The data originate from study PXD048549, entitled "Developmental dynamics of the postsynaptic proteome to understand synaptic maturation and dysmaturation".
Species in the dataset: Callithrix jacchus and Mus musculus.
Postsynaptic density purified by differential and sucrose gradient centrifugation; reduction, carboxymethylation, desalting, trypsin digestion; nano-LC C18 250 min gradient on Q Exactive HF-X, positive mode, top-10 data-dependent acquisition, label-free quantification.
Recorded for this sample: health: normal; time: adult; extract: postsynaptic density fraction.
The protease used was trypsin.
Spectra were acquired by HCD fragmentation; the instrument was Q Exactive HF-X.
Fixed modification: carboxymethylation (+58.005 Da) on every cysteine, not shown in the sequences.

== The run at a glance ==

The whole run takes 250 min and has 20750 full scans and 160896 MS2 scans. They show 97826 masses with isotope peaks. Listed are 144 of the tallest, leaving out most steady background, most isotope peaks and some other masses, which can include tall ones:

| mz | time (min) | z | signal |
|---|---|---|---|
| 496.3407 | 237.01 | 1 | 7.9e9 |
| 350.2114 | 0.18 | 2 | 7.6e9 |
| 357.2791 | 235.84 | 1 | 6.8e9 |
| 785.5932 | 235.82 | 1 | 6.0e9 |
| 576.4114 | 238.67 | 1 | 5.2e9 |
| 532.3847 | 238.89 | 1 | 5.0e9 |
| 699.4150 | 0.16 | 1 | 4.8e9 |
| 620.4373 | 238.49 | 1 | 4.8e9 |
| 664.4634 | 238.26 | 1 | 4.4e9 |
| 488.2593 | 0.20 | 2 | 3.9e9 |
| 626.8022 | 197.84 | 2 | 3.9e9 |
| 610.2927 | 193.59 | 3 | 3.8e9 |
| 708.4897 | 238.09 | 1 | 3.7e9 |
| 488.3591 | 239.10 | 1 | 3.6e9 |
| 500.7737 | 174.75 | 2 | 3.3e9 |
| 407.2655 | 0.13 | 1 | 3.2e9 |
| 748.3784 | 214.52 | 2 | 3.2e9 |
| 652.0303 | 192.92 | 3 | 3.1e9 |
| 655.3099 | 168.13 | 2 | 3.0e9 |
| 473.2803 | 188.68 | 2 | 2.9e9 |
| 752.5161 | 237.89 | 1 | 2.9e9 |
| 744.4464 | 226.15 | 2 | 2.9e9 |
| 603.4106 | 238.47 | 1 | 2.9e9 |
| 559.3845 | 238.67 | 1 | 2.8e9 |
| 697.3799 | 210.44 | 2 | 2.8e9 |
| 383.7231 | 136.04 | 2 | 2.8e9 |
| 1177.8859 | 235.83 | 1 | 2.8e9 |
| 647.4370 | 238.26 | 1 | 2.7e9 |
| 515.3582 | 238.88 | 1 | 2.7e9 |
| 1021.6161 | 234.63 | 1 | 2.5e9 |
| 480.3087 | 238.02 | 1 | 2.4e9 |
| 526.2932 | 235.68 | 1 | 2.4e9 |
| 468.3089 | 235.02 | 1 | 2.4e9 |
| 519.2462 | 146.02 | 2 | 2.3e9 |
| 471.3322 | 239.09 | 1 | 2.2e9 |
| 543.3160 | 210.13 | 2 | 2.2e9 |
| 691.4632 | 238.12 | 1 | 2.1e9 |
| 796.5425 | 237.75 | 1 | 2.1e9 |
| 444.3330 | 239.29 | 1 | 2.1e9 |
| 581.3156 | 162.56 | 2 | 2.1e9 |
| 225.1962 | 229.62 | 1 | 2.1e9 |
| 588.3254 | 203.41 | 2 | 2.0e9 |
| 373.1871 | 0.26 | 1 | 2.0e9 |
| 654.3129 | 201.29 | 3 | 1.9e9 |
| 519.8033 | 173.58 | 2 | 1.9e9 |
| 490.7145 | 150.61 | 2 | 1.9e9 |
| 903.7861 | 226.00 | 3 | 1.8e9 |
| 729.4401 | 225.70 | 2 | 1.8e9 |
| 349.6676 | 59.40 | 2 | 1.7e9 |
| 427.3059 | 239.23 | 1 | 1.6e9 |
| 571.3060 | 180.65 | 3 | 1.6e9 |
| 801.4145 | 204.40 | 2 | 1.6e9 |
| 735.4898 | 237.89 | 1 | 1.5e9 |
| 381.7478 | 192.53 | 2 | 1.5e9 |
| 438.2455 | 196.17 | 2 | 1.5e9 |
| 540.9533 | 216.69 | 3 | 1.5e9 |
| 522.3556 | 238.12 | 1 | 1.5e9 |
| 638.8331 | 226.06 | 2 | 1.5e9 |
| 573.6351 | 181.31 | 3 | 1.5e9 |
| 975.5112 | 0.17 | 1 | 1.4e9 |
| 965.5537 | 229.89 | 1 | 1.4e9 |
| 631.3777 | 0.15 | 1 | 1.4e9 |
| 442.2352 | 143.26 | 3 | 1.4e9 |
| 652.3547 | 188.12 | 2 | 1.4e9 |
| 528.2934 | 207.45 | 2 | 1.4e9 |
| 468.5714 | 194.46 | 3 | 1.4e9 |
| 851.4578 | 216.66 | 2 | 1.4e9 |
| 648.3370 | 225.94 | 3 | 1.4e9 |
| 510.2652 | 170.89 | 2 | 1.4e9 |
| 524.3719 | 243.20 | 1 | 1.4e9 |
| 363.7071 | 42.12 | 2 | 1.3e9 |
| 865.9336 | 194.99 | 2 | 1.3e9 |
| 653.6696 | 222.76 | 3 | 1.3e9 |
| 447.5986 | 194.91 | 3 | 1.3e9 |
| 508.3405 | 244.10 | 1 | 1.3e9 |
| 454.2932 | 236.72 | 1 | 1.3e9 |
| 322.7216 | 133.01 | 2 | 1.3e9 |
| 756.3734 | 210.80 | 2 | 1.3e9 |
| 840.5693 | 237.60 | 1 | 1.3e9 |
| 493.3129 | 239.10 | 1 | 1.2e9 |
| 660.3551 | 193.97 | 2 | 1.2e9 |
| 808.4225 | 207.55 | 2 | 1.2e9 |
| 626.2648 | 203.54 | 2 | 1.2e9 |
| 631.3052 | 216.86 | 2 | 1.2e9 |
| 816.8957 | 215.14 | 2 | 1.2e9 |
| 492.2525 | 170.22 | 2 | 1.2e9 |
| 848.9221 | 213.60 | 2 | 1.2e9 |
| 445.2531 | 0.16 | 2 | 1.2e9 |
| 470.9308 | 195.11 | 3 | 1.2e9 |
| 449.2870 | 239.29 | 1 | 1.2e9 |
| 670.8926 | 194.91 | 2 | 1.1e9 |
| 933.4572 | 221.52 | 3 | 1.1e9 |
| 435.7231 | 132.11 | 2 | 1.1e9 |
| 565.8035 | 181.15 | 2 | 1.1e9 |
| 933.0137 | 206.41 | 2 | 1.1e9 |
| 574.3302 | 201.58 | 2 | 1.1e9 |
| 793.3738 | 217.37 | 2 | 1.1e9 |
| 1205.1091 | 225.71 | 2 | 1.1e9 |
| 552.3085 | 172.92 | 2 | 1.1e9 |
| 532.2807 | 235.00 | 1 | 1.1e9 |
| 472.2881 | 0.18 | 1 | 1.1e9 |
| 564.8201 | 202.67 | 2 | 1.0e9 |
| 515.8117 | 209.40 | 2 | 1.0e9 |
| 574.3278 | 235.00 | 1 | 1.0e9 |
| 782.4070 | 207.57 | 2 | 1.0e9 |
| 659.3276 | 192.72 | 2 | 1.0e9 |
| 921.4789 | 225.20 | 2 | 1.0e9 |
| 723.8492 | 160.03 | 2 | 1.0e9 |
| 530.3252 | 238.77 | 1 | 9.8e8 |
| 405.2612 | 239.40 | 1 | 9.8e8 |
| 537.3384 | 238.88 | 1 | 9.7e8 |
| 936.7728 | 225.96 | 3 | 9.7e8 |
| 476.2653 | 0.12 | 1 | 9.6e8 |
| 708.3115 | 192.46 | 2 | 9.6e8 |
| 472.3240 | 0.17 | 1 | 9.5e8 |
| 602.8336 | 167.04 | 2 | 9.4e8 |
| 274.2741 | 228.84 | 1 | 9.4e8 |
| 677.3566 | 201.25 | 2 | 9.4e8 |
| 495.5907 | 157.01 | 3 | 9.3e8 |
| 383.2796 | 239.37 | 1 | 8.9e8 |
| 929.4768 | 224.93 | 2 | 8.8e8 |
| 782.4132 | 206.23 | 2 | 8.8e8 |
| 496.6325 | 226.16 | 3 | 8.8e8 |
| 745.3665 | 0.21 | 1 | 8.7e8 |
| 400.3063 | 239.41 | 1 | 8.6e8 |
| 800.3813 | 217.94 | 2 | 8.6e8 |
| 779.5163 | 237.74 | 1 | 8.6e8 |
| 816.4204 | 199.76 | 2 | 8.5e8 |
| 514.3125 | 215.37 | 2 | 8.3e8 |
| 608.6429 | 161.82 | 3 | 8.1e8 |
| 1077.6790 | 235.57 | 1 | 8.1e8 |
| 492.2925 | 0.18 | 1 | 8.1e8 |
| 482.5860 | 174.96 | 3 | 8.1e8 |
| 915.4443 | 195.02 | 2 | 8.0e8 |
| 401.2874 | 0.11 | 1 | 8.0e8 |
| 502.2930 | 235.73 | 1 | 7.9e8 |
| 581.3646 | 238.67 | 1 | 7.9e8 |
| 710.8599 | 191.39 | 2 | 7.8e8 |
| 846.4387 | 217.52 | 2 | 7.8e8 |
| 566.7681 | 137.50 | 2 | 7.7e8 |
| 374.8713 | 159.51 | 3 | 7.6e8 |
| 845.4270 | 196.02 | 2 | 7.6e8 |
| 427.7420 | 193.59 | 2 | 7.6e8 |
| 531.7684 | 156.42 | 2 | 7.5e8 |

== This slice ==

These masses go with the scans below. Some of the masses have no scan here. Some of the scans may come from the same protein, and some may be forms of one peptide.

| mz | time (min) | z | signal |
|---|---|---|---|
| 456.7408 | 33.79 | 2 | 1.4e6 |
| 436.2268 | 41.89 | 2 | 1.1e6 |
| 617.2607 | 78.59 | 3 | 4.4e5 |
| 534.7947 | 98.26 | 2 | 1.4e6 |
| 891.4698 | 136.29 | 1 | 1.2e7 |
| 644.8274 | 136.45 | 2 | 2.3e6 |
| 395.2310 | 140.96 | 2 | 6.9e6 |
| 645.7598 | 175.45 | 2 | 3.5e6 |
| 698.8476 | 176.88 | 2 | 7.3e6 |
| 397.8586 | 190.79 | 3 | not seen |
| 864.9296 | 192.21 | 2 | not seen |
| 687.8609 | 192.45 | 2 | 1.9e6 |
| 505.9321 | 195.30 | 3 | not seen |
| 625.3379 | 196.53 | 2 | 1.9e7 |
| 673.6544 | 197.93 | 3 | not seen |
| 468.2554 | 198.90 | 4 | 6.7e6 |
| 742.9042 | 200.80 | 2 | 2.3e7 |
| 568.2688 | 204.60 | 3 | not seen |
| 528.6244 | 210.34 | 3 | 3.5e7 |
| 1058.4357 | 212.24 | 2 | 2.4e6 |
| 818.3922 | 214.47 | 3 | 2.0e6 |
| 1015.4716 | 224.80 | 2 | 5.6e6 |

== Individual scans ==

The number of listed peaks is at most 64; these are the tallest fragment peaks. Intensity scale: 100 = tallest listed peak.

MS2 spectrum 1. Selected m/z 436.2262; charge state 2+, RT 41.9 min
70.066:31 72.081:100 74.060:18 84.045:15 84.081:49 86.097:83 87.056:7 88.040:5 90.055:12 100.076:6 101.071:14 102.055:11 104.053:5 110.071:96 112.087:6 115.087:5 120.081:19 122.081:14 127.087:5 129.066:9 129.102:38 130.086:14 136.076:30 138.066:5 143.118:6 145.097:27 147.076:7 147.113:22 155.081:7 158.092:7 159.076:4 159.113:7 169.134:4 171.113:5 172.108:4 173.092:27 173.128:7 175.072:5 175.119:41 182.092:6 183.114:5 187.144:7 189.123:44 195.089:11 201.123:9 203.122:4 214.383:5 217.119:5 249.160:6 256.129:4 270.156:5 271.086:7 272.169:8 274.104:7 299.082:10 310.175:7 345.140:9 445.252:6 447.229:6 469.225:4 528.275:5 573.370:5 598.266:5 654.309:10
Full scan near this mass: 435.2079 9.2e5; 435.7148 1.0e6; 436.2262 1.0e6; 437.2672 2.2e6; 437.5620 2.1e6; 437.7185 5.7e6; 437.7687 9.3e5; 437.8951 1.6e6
ID: HCVSVLR, probability 0.55
Protein: Lethal(2) giant larvae protein homolog 1 (LLGL1, U3EU59), if the peptide is right
Fragment annotation:
m/z 175.119: y1 +R
m/z 573.370: y5
m/z 299.082: b2 +HC
m/z 158.092: y1-17
m/z 271.086: a2
m/z 72.081: imm V
m/z 86.097: imm L/I
m/z 110.071: imm H
m/z 112.087: imm R-17

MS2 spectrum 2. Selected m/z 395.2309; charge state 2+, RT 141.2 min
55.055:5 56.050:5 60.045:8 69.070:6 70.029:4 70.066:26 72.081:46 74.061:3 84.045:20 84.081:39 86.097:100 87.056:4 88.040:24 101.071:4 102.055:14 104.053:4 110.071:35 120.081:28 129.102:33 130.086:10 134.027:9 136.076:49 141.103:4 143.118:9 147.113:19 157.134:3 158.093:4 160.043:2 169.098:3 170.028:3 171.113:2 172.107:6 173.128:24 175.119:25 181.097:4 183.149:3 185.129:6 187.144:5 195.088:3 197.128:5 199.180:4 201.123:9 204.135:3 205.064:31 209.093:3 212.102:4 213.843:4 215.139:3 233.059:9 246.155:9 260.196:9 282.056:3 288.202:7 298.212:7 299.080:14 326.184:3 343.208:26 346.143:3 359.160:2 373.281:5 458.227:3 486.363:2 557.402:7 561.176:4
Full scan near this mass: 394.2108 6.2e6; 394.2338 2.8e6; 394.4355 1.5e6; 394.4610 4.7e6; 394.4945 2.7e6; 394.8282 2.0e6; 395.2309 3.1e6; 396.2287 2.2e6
ID: ACAILIK, probability 0.98
Protein: Lethal(2) giant larvae protein homolog 1 (LLGL1, U3EU59)
Fragment annotation:
m/z 147.113: y1 +K
m/z 260.196: y2 +I
m/z 373.281: y3 +L
m/z 486.363: y4 +I
m/z 557.402: y5 +A
m/z 233.059: b2 +AC
m/z 129.102: y1-18
m/z 130.086: y1-17
m/z 205.064: a2
m/z 298.212: internal-AIL
m/z 346.143: internal-CAI
m/z 84.081: imm K-17
m/z 86.097: imm L/I

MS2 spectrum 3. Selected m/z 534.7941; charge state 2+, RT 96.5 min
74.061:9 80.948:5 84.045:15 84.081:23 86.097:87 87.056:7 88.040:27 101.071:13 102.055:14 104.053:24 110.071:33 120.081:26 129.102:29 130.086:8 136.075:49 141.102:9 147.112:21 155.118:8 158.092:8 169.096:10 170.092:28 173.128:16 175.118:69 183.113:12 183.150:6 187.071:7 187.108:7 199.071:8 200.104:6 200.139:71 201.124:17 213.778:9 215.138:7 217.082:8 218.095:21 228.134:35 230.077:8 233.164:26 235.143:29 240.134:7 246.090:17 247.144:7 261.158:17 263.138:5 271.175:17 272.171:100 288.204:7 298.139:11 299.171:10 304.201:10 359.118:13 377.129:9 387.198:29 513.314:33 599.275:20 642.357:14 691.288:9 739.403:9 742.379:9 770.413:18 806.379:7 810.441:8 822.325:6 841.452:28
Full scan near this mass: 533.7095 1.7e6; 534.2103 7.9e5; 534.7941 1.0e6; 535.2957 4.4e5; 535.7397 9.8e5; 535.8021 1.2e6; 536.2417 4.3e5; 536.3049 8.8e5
ID: NLAQEPLQR, probability 0.99
Protein: Lethal(2) giant larvae protein homolog 1 (LLGL1, U3EU59)
Fragment annotation:
m/z 175.118: y1 +R
m/z 513.314: y4 +PLQ
m/z 642.357: y5 +E
m/z 770.413: y6 +Q
m/z 841.452: y7 +A
m/z 228.134: b2 +NL
m/z 299.171: b3 +A
m/z 158.092: y1-17
m/z 87.056: a1
m/z 200.139: a2
m/z 271.175: a3
m/z 84.045: imm E-18
m/z 86.097: imm L/I
m/z 101.071: imm Q
m/z 102.055: imm E

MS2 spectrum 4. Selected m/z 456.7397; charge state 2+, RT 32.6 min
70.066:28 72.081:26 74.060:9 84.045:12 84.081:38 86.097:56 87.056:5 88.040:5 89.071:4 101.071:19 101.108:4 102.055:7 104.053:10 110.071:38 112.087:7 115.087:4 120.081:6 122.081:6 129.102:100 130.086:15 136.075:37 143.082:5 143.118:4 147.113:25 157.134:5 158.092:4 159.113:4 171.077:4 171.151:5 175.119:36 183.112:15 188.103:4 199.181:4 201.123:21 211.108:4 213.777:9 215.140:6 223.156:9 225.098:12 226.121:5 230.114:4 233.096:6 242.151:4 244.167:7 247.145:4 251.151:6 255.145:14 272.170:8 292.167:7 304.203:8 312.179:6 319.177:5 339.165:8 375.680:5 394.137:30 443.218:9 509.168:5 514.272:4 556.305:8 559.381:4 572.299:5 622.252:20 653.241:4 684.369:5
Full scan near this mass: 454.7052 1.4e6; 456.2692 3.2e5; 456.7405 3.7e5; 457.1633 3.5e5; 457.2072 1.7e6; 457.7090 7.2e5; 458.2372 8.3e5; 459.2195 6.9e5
ID: EVQLMHR, probability 0.98
Protein: Lethal(2) giant larvae protein homolog 1 (LLGL1, U3EU59)
Fragment annotation:
m/z 175.119: y1 +R
m/z 312.179: y2 +H
m/z 443.218: y3 +M
m/z 556.305: y4 +L
m/z 684.369: y5 +Q
m/z 158.092: y1-17
m/z 211.108: b2-18
m/z 339.165: b3-18
m/z 102.055: a1
m/z 201.123: a2
m/z 72.081: imm V
m/z 84.045: imm E-18
m/z 86.097: imm L/I
m/z 101.071: imm Q
m/z 104.053: imm M
m/z 110.071: imm H
m/z 112.087: imm R-17

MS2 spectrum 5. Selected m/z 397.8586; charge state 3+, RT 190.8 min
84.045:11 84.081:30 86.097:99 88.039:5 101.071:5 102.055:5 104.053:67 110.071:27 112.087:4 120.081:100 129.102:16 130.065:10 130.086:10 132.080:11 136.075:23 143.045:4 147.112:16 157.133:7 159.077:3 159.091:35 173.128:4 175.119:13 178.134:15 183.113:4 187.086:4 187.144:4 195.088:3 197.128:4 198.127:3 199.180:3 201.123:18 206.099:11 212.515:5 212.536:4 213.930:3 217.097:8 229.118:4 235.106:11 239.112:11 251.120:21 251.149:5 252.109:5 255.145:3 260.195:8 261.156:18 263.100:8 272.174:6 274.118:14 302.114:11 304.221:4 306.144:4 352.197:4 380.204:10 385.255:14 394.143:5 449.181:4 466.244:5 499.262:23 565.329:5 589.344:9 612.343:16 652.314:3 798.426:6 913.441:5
ID: MFDWITHNK, probability 0.99
Protein: non-specific serine/threonine protein kinase (TRIO, F7G9U8)
Fragment annotation:
m/z 147.112: y1 +K
m/z 261.156: y2 +N
m/z 499.262: y4 +TH
m/z 612.343: y5 +I
m/z 798.426: y6 +W
m/z 394.143: b3 +MFD
m/z 129.102: y1-18
m/z 130.086: y1-17
m/z 380.204: y3-18
m/z 251.120: a2
m/z 235.106: internal-FD-28
m/z 239.112: internal-TH
m/z 252.109: internal-HN
m/z 263.100: internal-FD
m/z 274.118: internal-DW-28
m/z 302.114: internal-DW
m/z 352.197: internal-ITH
m/z 449.181: internal-FDW
m/z 466.244: internal-ITHN
m/z 84.081: imm K-17
m/z 86.097: imm L/I
m/z 88.039: imm D
m/z 104.053: imm M
m/z 110.071: imm H
m/z 120.081: imm F
m/z 159.091: imm W

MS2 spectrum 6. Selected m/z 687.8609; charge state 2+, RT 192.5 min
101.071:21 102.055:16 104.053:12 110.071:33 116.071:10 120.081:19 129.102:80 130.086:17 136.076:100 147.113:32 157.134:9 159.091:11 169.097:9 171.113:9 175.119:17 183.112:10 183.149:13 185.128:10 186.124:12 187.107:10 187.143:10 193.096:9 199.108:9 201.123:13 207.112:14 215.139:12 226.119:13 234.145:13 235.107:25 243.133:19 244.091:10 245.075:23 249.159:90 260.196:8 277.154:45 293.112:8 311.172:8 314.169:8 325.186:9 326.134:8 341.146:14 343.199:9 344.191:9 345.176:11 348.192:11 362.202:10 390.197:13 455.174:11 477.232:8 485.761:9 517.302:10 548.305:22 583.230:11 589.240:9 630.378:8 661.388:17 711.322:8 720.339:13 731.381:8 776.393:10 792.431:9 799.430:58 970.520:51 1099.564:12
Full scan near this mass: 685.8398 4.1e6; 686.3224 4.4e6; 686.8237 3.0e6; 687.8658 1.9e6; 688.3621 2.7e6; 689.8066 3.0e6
ID: YALEVPAAAVGGEK, probability 0.90
Protein: Lethal(2) giant larvae protein homolog 1 (LLGL1, U3EU59)
Fragment annotation:
m/z 147.113: y1 +K
m/z 390.197: y4 +GGE
m/z 799.430: y9
m/z 235.107: b2 +YA
m/z 348.192: b3 +L
m/z 477.232: b4 +E
m/z 1099.564: b12
m/z 129.102: y1-18
m/z 130.086: y1-17
m/z 207.112: a2
m/z 244.091: internal-GGE
m/z 311.172: internal-PAAA
m/z 314.169: internal-ALE
m/z 102.055: imm E
m/z 136.076: imm Y

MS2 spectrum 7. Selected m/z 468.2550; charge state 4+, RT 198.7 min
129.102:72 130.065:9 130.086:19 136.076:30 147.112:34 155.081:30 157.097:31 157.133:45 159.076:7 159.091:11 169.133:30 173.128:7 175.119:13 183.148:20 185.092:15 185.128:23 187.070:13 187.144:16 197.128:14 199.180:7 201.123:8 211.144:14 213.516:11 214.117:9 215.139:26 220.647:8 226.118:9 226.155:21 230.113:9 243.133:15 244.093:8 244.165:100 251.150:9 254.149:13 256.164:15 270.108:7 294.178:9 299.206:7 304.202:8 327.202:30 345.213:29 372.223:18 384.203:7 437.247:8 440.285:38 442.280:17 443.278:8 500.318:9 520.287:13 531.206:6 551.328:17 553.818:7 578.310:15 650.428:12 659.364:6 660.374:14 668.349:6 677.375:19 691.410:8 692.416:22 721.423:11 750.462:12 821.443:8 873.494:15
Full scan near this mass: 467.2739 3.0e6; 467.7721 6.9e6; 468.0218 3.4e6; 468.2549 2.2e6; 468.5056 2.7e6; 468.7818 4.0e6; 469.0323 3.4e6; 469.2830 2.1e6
ID: ALGPVESLQGHLWHPTK, probability 0.90
Protein: Lethal(2) giant larvae protein homolog 1 (LLGL1, U3EU59)
Fragment annotation:
m/z 147.112: y1 +K
m/z 345.213: y3 +PT
m/z 668.349: y5 +WH
m/z 185.128: b2 +AL
m/z 129.102: y1-18
m/z 130.086: y1-17
m/z 327.202: y3-18
m/z 157.133: a2
m/z 159.091: imm W
Another precursor seems to contribute: LAAAILGGVDQIHIKPGAK, 4+, precursor 468.78. Ions: b3 256.164, y4 372.223, b5 440.285, y5 500.318, y7 750.462

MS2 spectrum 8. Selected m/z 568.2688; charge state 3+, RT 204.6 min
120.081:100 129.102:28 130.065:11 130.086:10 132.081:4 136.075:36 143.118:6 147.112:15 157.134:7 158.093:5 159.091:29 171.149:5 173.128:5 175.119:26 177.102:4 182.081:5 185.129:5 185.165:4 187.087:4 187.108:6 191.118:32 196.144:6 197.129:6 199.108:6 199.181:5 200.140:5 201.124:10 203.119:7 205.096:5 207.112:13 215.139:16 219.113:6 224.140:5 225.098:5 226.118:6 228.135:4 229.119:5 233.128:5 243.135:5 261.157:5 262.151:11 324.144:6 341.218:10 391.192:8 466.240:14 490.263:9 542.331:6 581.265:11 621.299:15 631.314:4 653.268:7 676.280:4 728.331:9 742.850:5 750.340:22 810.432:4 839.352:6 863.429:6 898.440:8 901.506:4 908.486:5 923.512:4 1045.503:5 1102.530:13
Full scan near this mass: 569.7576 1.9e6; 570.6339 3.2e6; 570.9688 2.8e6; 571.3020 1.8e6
ID: AFGTSHGFGLFDYQR, probability 0.99
Protein: Lethal(2) giant larvae protein homolog 1 (LLGL1, U3EU59)
Fragment annotation:
m/z 175.119: y1 +R
m/z 466.240: y3 +YQ
m/z 581.265: y4 +D
m/z 728.331: y5 +F
m/z 898.440: y7 +GL
m/z 1045.503: y8 +F
m/z 1102.530: y9 +G
m/z 742.850: y13(2+)
m/z 219.113: b2 +AF
m/z 158.093: y1-17
m/z 191.118: a2
m/z 177.102: internal-FG-28
m/z 205.096: internal-FG
m/z 225.098: internal-SH
m/z 261.157: internal-LF
m/z 120.081: imm F
m/z 136.075: imm Y

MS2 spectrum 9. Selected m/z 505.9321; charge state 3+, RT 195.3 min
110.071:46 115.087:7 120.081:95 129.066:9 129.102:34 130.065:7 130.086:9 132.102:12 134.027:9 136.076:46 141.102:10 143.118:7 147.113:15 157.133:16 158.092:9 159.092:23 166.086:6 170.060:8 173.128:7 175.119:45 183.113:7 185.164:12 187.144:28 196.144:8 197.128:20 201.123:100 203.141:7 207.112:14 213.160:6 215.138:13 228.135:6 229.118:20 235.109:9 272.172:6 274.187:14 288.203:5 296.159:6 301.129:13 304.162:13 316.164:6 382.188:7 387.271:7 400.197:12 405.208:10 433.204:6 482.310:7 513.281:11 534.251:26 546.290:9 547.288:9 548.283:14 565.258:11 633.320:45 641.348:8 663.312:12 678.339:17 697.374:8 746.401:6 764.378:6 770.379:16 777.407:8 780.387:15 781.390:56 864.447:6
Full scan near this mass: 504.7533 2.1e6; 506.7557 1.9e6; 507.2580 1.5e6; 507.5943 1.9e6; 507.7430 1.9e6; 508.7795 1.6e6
ID: HYVLQELVETER, probability 0.99
Protein: non-specific serine/threonine protein kinase (TRIO, F7G9U8)
Fragment annotation:
m/z 175.119: y1 +R
m/z 304.162: y2 +E
m/z 405.208: y3 +T
m/z 534.251: y4 +E
m/z 633.320: y5 +V
m/z 746.401: y6 +L
m/z 301.129: b2 +HY
m/z 400.197: b3 +V
m/z 513.281: b4 +L
m/z 770.379: b6 +QE
m/z 158.092: y1-17
m/z 382.188: b3-18
m/z 547.288: b9-18(2+)
m/z 110.071: imm H
m/z 136.076: imm Y

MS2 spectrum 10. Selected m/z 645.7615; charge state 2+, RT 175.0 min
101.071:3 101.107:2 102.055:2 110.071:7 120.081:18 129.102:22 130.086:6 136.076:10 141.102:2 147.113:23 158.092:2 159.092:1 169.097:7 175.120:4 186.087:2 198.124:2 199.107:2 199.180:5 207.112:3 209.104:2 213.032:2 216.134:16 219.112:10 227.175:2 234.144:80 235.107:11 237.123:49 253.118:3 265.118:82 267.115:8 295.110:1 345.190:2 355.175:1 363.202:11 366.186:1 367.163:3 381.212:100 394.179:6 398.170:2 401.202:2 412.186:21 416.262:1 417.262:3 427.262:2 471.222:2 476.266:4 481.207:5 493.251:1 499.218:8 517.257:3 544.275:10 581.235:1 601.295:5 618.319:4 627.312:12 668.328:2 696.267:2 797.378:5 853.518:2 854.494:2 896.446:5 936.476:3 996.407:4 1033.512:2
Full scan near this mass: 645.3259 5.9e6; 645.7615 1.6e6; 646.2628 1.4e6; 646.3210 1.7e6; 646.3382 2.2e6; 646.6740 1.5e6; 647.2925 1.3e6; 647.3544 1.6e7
ID: YMSNVDSWCK, probability 0.90
Protein: non-specific serine/threonine protein kinase (TRIO, F7G9U8)
Fragment annotation:
m/z 147.113: y1 +K
m/z 581.235: y4 +SWC
m/z 696.267: y5 +D
m/z 398.170: y6(2+) +V
m/z 996.407: y8 +SN
m/z 295.110: b2 +YM
m/z 129.102: y1-18
m/z 130.086: y1-17
m/z 267.115: a2
m/z 101.107: imm K
m/z 136.076: imm Y
m/z 159.092: imm W

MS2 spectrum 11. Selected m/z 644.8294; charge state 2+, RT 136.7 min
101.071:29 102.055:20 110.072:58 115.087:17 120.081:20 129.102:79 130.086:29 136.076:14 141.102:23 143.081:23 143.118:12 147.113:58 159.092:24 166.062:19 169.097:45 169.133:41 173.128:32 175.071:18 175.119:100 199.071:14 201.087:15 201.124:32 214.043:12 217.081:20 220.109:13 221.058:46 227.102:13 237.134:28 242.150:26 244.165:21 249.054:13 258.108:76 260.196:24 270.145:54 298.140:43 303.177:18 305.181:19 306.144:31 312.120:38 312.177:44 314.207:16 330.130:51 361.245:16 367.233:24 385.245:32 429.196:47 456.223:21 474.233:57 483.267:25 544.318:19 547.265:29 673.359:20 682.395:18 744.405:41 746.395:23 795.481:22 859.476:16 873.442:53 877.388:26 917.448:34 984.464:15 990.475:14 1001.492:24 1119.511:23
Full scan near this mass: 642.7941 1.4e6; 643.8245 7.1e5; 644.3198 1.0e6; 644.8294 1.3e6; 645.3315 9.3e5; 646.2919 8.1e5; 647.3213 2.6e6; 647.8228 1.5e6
ID: SSLQEAEQLQR, probability 0.99
Protein: non-specific serine/threonine protein kinase (TRIO, F7G9U8)
Fragment annotation:
m/z 175.119: y1 +R
m/z 303.177: y2 +Q
m/z 544.318: y4 +QL
m/z 673.359: y5 +E
m/z 744.405: y6 +A
m/z 873.442: y7 +E
m/z 1001.492: y8 +Q
m/z 175.071: b2 +SS
m/z 984.464: y8-17
m/z 270.145: b3-18
m/z 101.071: imm Q
m/z 102.055: imm E

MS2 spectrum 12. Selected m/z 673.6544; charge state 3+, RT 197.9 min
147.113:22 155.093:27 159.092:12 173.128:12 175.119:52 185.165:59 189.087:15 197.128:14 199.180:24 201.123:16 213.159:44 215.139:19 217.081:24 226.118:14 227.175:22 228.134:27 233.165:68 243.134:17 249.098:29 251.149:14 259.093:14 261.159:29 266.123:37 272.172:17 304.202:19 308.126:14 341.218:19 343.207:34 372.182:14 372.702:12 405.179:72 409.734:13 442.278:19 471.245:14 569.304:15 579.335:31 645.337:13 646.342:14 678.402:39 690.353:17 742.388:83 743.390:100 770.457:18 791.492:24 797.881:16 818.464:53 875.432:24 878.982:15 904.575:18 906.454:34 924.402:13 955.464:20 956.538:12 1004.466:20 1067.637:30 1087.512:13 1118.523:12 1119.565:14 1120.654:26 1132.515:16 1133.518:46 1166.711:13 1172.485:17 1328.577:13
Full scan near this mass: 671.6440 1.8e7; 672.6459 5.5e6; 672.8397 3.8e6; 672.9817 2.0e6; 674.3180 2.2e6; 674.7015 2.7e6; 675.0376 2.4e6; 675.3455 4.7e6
ID: LFTSELGVTEHVEGDPCK, probability 0.90
Protein: non-specific serine/threonine protein kinase (TRIO, F7G9U8)
Fragment annotation:
m/z 147.113: y1 +K
m/z 308.126: y2 +C
m/z 405.179: y3 +P
m/z 1172.485: y10
m/z 1328.577: y12 +GV
m/z 261.159: b2 +LF
m/z 233.165: a2

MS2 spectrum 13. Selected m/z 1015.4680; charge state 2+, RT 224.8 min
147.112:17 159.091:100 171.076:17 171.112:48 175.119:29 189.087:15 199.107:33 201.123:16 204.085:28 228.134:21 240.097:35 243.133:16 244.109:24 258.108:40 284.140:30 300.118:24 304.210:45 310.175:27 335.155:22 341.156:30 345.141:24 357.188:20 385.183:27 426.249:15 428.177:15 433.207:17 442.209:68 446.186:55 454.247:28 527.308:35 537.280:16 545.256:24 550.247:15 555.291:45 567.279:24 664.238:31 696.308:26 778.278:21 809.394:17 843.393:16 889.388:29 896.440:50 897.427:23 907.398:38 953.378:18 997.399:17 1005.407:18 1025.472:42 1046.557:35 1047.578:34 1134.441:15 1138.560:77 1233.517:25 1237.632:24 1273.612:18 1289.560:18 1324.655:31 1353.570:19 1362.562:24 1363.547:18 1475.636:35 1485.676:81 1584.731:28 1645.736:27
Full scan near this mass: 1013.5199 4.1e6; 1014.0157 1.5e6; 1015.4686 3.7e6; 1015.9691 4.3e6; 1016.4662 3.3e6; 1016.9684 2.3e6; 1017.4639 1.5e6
ID: TSEQVCSVLESLEQEYK, probability 0.99
Protein: non-specific serine/threonine protein kinase (TRIO, F7G9U8)
Fragment annotation:
m/z 147.112: y1 +K
m/z 310.175: y2 +Y
m/z 567.279: y4 +QE
m/z 696.308: y5 +E
m/z 809.394: y6 +L
m/z 896.440: y7 +S
m/z 1025.472: y8 +E
m/z 1138.560: y9 +L
m/z 1237.632: y10 +V
m/z 1324.655: y11 +S
m/z 1485.676: y12 +C
m/z 1584.731: y13 +V
m/z 189.087: b2 +TS
m/z 446.186: b4 +EQ
m/z 545.256: b5 +V
m/z 550.247: y4-17
m/z 171.076: b2-18
m/z 300.118: b3-18
m/z 428.177: b4-18
m/z 345.141: internal-SEQ

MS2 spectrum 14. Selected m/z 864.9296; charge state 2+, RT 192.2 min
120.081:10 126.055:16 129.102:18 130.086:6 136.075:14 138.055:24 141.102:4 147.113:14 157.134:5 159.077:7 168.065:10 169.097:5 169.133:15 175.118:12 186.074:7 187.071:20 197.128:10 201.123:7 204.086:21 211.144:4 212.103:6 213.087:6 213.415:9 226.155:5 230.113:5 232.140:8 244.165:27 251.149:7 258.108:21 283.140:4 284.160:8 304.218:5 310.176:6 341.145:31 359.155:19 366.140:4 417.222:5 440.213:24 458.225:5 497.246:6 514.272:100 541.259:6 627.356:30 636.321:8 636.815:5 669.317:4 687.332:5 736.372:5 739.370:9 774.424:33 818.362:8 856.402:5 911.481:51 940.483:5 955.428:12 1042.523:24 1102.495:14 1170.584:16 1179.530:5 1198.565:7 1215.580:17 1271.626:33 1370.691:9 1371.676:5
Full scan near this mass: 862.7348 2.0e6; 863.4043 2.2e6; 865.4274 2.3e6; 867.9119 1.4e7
ID: DAATVTQMHFLPGQGR, probability 0.99
Protein: Lethal(2) giant larvae protein homolog 1 (LLGL1, U3EU59)
Fragment annotation:
m/z 175.118: y1 +R
m/z 232.140: y2 +G
m/z 417.222: y4 +GQ
m/z 514.272: y5 +P
m/z 627.356: y6 +L
m/z 774.424: y7 +F
m/z 911.481: y8 +H
m/z 1042.523: y9 +M
m/z 1170.584: y10 +Q
m/z 1271.626: y11 +T
m/z 636.321: y11(2+)
m/z 1370.691: y12 +V
m/z 736.372: y13(2+) +T
m/z 187.071: b2 +DA
m/z 258.108: b3 +A
m/z 359.155: b4 +T
m/z 458.225: b5 +V
m/z 687.332: b7 +TQ
m/z 818.362: b8 +M
m/z 955.428: b9 +H
m/z 1102.495: b10 +F
m/z 1215.580: b11 +L
m/z 497.246: y5-17
m/z 341.145: b4-18
m/z 440.213: b5-18
m/z 541.259: b6-18
m/z 669.317: b7-18
m/z 159.077: a2
m/z 230.113: a3
m/z 201.123: internal-TV
m/z 211.144: internal-LP
m/z 283.140: internal-PGQ
m/z 120.081: imm F

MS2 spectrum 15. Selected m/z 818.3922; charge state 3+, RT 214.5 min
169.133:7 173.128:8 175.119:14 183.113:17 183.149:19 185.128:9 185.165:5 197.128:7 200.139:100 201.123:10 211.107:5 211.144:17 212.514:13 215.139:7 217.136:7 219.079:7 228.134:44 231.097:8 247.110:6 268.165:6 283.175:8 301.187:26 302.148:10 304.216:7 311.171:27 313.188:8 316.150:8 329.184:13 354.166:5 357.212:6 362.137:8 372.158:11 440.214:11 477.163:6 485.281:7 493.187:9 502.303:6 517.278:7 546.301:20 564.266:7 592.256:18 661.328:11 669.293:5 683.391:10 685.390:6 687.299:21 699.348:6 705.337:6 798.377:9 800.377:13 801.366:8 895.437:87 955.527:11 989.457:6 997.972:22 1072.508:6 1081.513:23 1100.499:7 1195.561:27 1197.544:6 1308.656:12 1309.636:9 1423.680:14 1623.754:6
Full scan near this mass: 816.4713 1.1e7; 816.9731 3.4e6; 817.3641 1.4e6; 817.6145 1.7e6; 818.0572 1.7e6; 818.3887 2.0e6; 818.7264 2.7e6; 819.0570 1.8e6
ID: NITEPLCSLDINWPHDATQAR with an M+1 precursor, probability 0.99
Protein: Lethal(2) giant larvae protein homolog 1 (LLGL1, U3EU59)
Fragment annotation:
m/z 175.119: y1 +R
m/z 546.301: y5
m/z 661.328: y6 +D
m/z 798.377: y7 +H
m/z 895.437: y8 +P
m/z 1081.513: y9 +W
m/z 1195.561: y10 +N
m/z 1308.656: y11 +I
m/z 1423.680: y12 +D
m/z 997.972: y17(2+)
m/z 228.134: b2 +NI
m/z 329.184: b3 +T
m/z 989.457: b17(2+)
m/z 211.107: b2-17
m/z 311.171: b3-18
m/z 440.214: b4-18
m/z 200.139: a2
m/z 301.187: a3
m/z 173.128: internal-SL-28
m/z 183.113: internal-SL-18
m/z 183.149: internal-PL-28
m/z 197.128: internal-IT-18
m/z 201.123: internal-SL
m/z 211.144: internal-PL
m/z 215.139: internal-IT
m/z 231.097: internal-TE
m/z 316.150: internal-SLD
m/z 362.137: internal-LCS
m/z 372.158: internal-PLC
m/z 477.163: internal-CSLD
m/z 687.299: internal-PLCSLD

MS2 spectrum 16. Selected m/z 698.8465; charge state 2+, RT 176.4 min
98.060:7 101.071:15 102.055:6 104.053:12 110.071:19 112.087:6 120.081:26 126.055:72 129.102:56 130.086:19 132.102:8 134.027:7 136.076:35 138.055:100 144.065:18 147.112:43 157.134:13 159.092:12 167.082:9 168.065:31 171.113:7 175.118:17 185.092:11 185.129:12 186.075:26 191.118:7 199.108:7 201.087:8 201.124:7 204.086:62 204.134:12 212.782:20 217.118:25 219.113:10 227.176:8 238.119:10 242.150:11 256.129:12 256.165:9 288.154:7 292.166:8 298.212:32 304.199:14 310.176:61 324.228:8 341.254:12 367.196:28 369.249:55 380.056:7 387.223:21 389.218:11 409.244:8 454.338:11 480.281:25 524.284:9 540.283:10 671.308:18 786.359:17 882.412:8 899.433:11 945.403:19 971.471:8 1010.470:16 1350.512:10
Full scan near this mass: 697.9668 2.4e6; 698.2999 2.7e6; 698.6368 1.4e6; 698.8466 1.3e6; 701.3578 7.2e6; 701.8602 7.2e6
ID: TVEHGFPNQPSAL, probability 0.75
Protein: Lethal(2) giant larvae protein homolog 1 (LLGL1, U3EU59), if the peptide is right
Fragment annotation:
m/z 132.102: y1 +L
m/z 387.223: y4 +PSA
m/z 201.124: b2 +TV
m/z 671.308: b6
m/z 882.412: b8 +PN
m/z 1010.470: b9 +Q
m/z 185.129: y2-18
m/z 101.071: imm Q
m/z 102.055: imm E
m/z 110.071: imm H
m/z 120.081: imm F

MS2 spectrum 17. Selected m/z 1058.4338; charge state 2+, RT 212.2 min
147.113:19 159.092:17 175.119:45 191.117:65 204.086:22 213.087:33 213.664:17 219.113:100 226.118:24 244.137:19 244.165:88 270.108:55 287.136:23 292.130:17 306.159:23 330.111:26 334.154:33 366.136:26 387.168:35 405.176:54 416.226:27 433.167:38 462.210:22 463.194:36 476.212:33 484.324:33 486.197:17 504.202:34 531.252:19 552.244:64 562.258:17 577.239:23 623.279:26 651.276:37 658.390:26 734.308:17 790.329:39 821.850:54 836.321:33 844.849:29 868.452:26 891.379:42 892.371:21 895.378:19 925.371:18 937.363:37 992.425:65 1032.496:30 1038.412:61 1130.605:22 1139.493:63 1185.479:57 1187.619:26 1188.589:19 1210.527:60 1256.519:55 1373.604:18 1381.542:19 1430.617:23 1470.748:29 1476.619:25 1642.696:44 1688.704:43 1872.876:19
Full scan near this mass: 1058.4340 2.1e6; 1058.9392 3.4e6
ID: VSCLCLEENVENDPCKF, probability 0.60
Protein: non-specific serine/threonine protein kinase (TRIO, F7G9U8), if the peptide is right
Fragment annotation:
m/z 552.244: y4
m/z 1381.542: y11
m/z 1476.619: y12-18
m/z 330.111: b3-18

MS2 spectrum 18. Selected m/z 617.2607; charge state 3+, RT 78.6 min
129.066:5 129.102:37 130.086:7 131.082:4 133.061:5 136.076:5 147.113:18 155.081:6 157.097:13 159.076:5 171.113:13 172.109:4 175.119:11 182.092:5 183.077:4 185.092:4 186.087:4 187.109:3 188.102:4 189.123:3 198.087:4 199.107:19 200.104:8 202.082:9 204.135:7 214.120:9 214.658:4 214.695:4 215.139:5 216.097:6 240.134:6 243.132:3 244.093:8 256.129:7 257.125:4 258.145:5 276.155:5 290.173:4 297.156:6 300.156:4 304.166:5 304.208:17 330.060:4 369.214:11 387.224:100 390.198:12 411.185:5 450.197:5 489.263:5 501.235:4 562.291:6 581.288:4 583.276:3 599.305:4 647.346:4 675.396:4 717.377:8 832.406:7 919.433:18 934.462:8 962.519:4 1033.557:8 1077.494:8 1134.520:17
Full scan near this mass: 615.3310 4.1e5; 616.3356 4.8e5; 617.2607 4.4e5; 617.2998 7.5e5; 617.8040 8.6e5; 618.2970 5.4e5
ID: unassigned
Some peaks fit a peptide that may have been co-isolated: VGGTSDVEVNEK, 2+, precursor 617.30. Ions: y1 147.113, b2 157.097, b3 214.120, y2 276.155, y3 390.198, y6 717.377, y7 832.406, y8 919.433, y11 1134.520

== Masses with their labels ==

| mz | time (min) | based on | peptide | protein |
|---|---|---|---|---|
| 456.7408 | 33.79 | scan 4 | EVQLMHR | LLGL1 |
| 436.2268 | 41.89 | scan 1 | HCVSVLR (uncertain) | LLGL1, if the peptide is right |
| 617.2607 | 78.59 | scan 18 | unassigned | - |
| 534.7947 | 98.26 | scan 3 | NLAQEPLQR | LLGL1 |
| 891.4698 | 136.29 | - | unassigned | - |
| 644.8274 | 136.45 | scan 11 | SSLQEAEQLQR | TRIO |
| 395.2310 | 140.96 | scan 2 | ACAILIK | LLGL1 |
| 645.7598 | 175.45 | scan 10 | YMSNVDSWCK | TRIO |
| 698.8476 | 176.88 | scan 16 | TVEHGFPNQPSAL (uncertain) | LLGL1, if the peptide is right |
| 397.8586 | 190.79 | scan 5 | MFDWITHNK | TRIO |
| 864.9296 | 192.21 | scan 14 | DAATVTQMHFLPGQGR | LLGL1 |
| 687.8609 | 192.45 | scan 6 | YALEVPAAAVGGEK | LLGL1 |
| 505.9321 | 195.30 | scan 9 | HYVLQELVETER | TRIO |
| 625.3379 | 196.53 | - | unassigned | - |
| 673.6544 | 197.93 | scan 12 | LFTSELGVTEHVEGDPCK | TRIO |
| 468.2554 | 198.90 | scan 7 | ALGPVESLQGHLWHPTK | LLGL1 |
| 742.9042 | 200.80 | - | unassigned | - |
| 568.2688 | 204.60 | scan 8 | AFGTSHGFGLFDYQR | LLGL1 |
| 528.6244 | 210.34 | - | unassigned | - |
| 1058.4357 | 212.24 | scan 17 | VSCLCLEENVENDPCKF (uncertain) | TRIO, if the peptide is right |
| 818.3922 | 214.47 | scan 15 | NITEPLCSLDINWPHDATQAR with an M+1 precursor | LLGL1 |
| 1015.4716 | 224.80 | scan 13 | TSEQVCSVLESLEQEYK | TRIO |

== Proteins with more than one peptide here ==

- Scans 2, 3, 4, 6, 7, 8, 14 and 15: 8 peptides of Lethal(2) giant larvae protein homolog 1 (LLGL1, U3EU59). These scans cover residues 74-89, 194-210, 437-445, 614-628, 755-768, 781-787, 941-961 and 1056-1062 of its 1062 residues. Scans 1 and 16 may belong here too.
- Scans 5, 9, 10, 11, 12 and 13: 6 peptides of non-specific serine/threonine protein kinase (TRIO, F7G9U8). These scans cover residues 354-362, 459-468, 940-950, 1021-1037, 1539-1556 and 1973-1984 of its 3100 residues. Scan 17 may belong here too.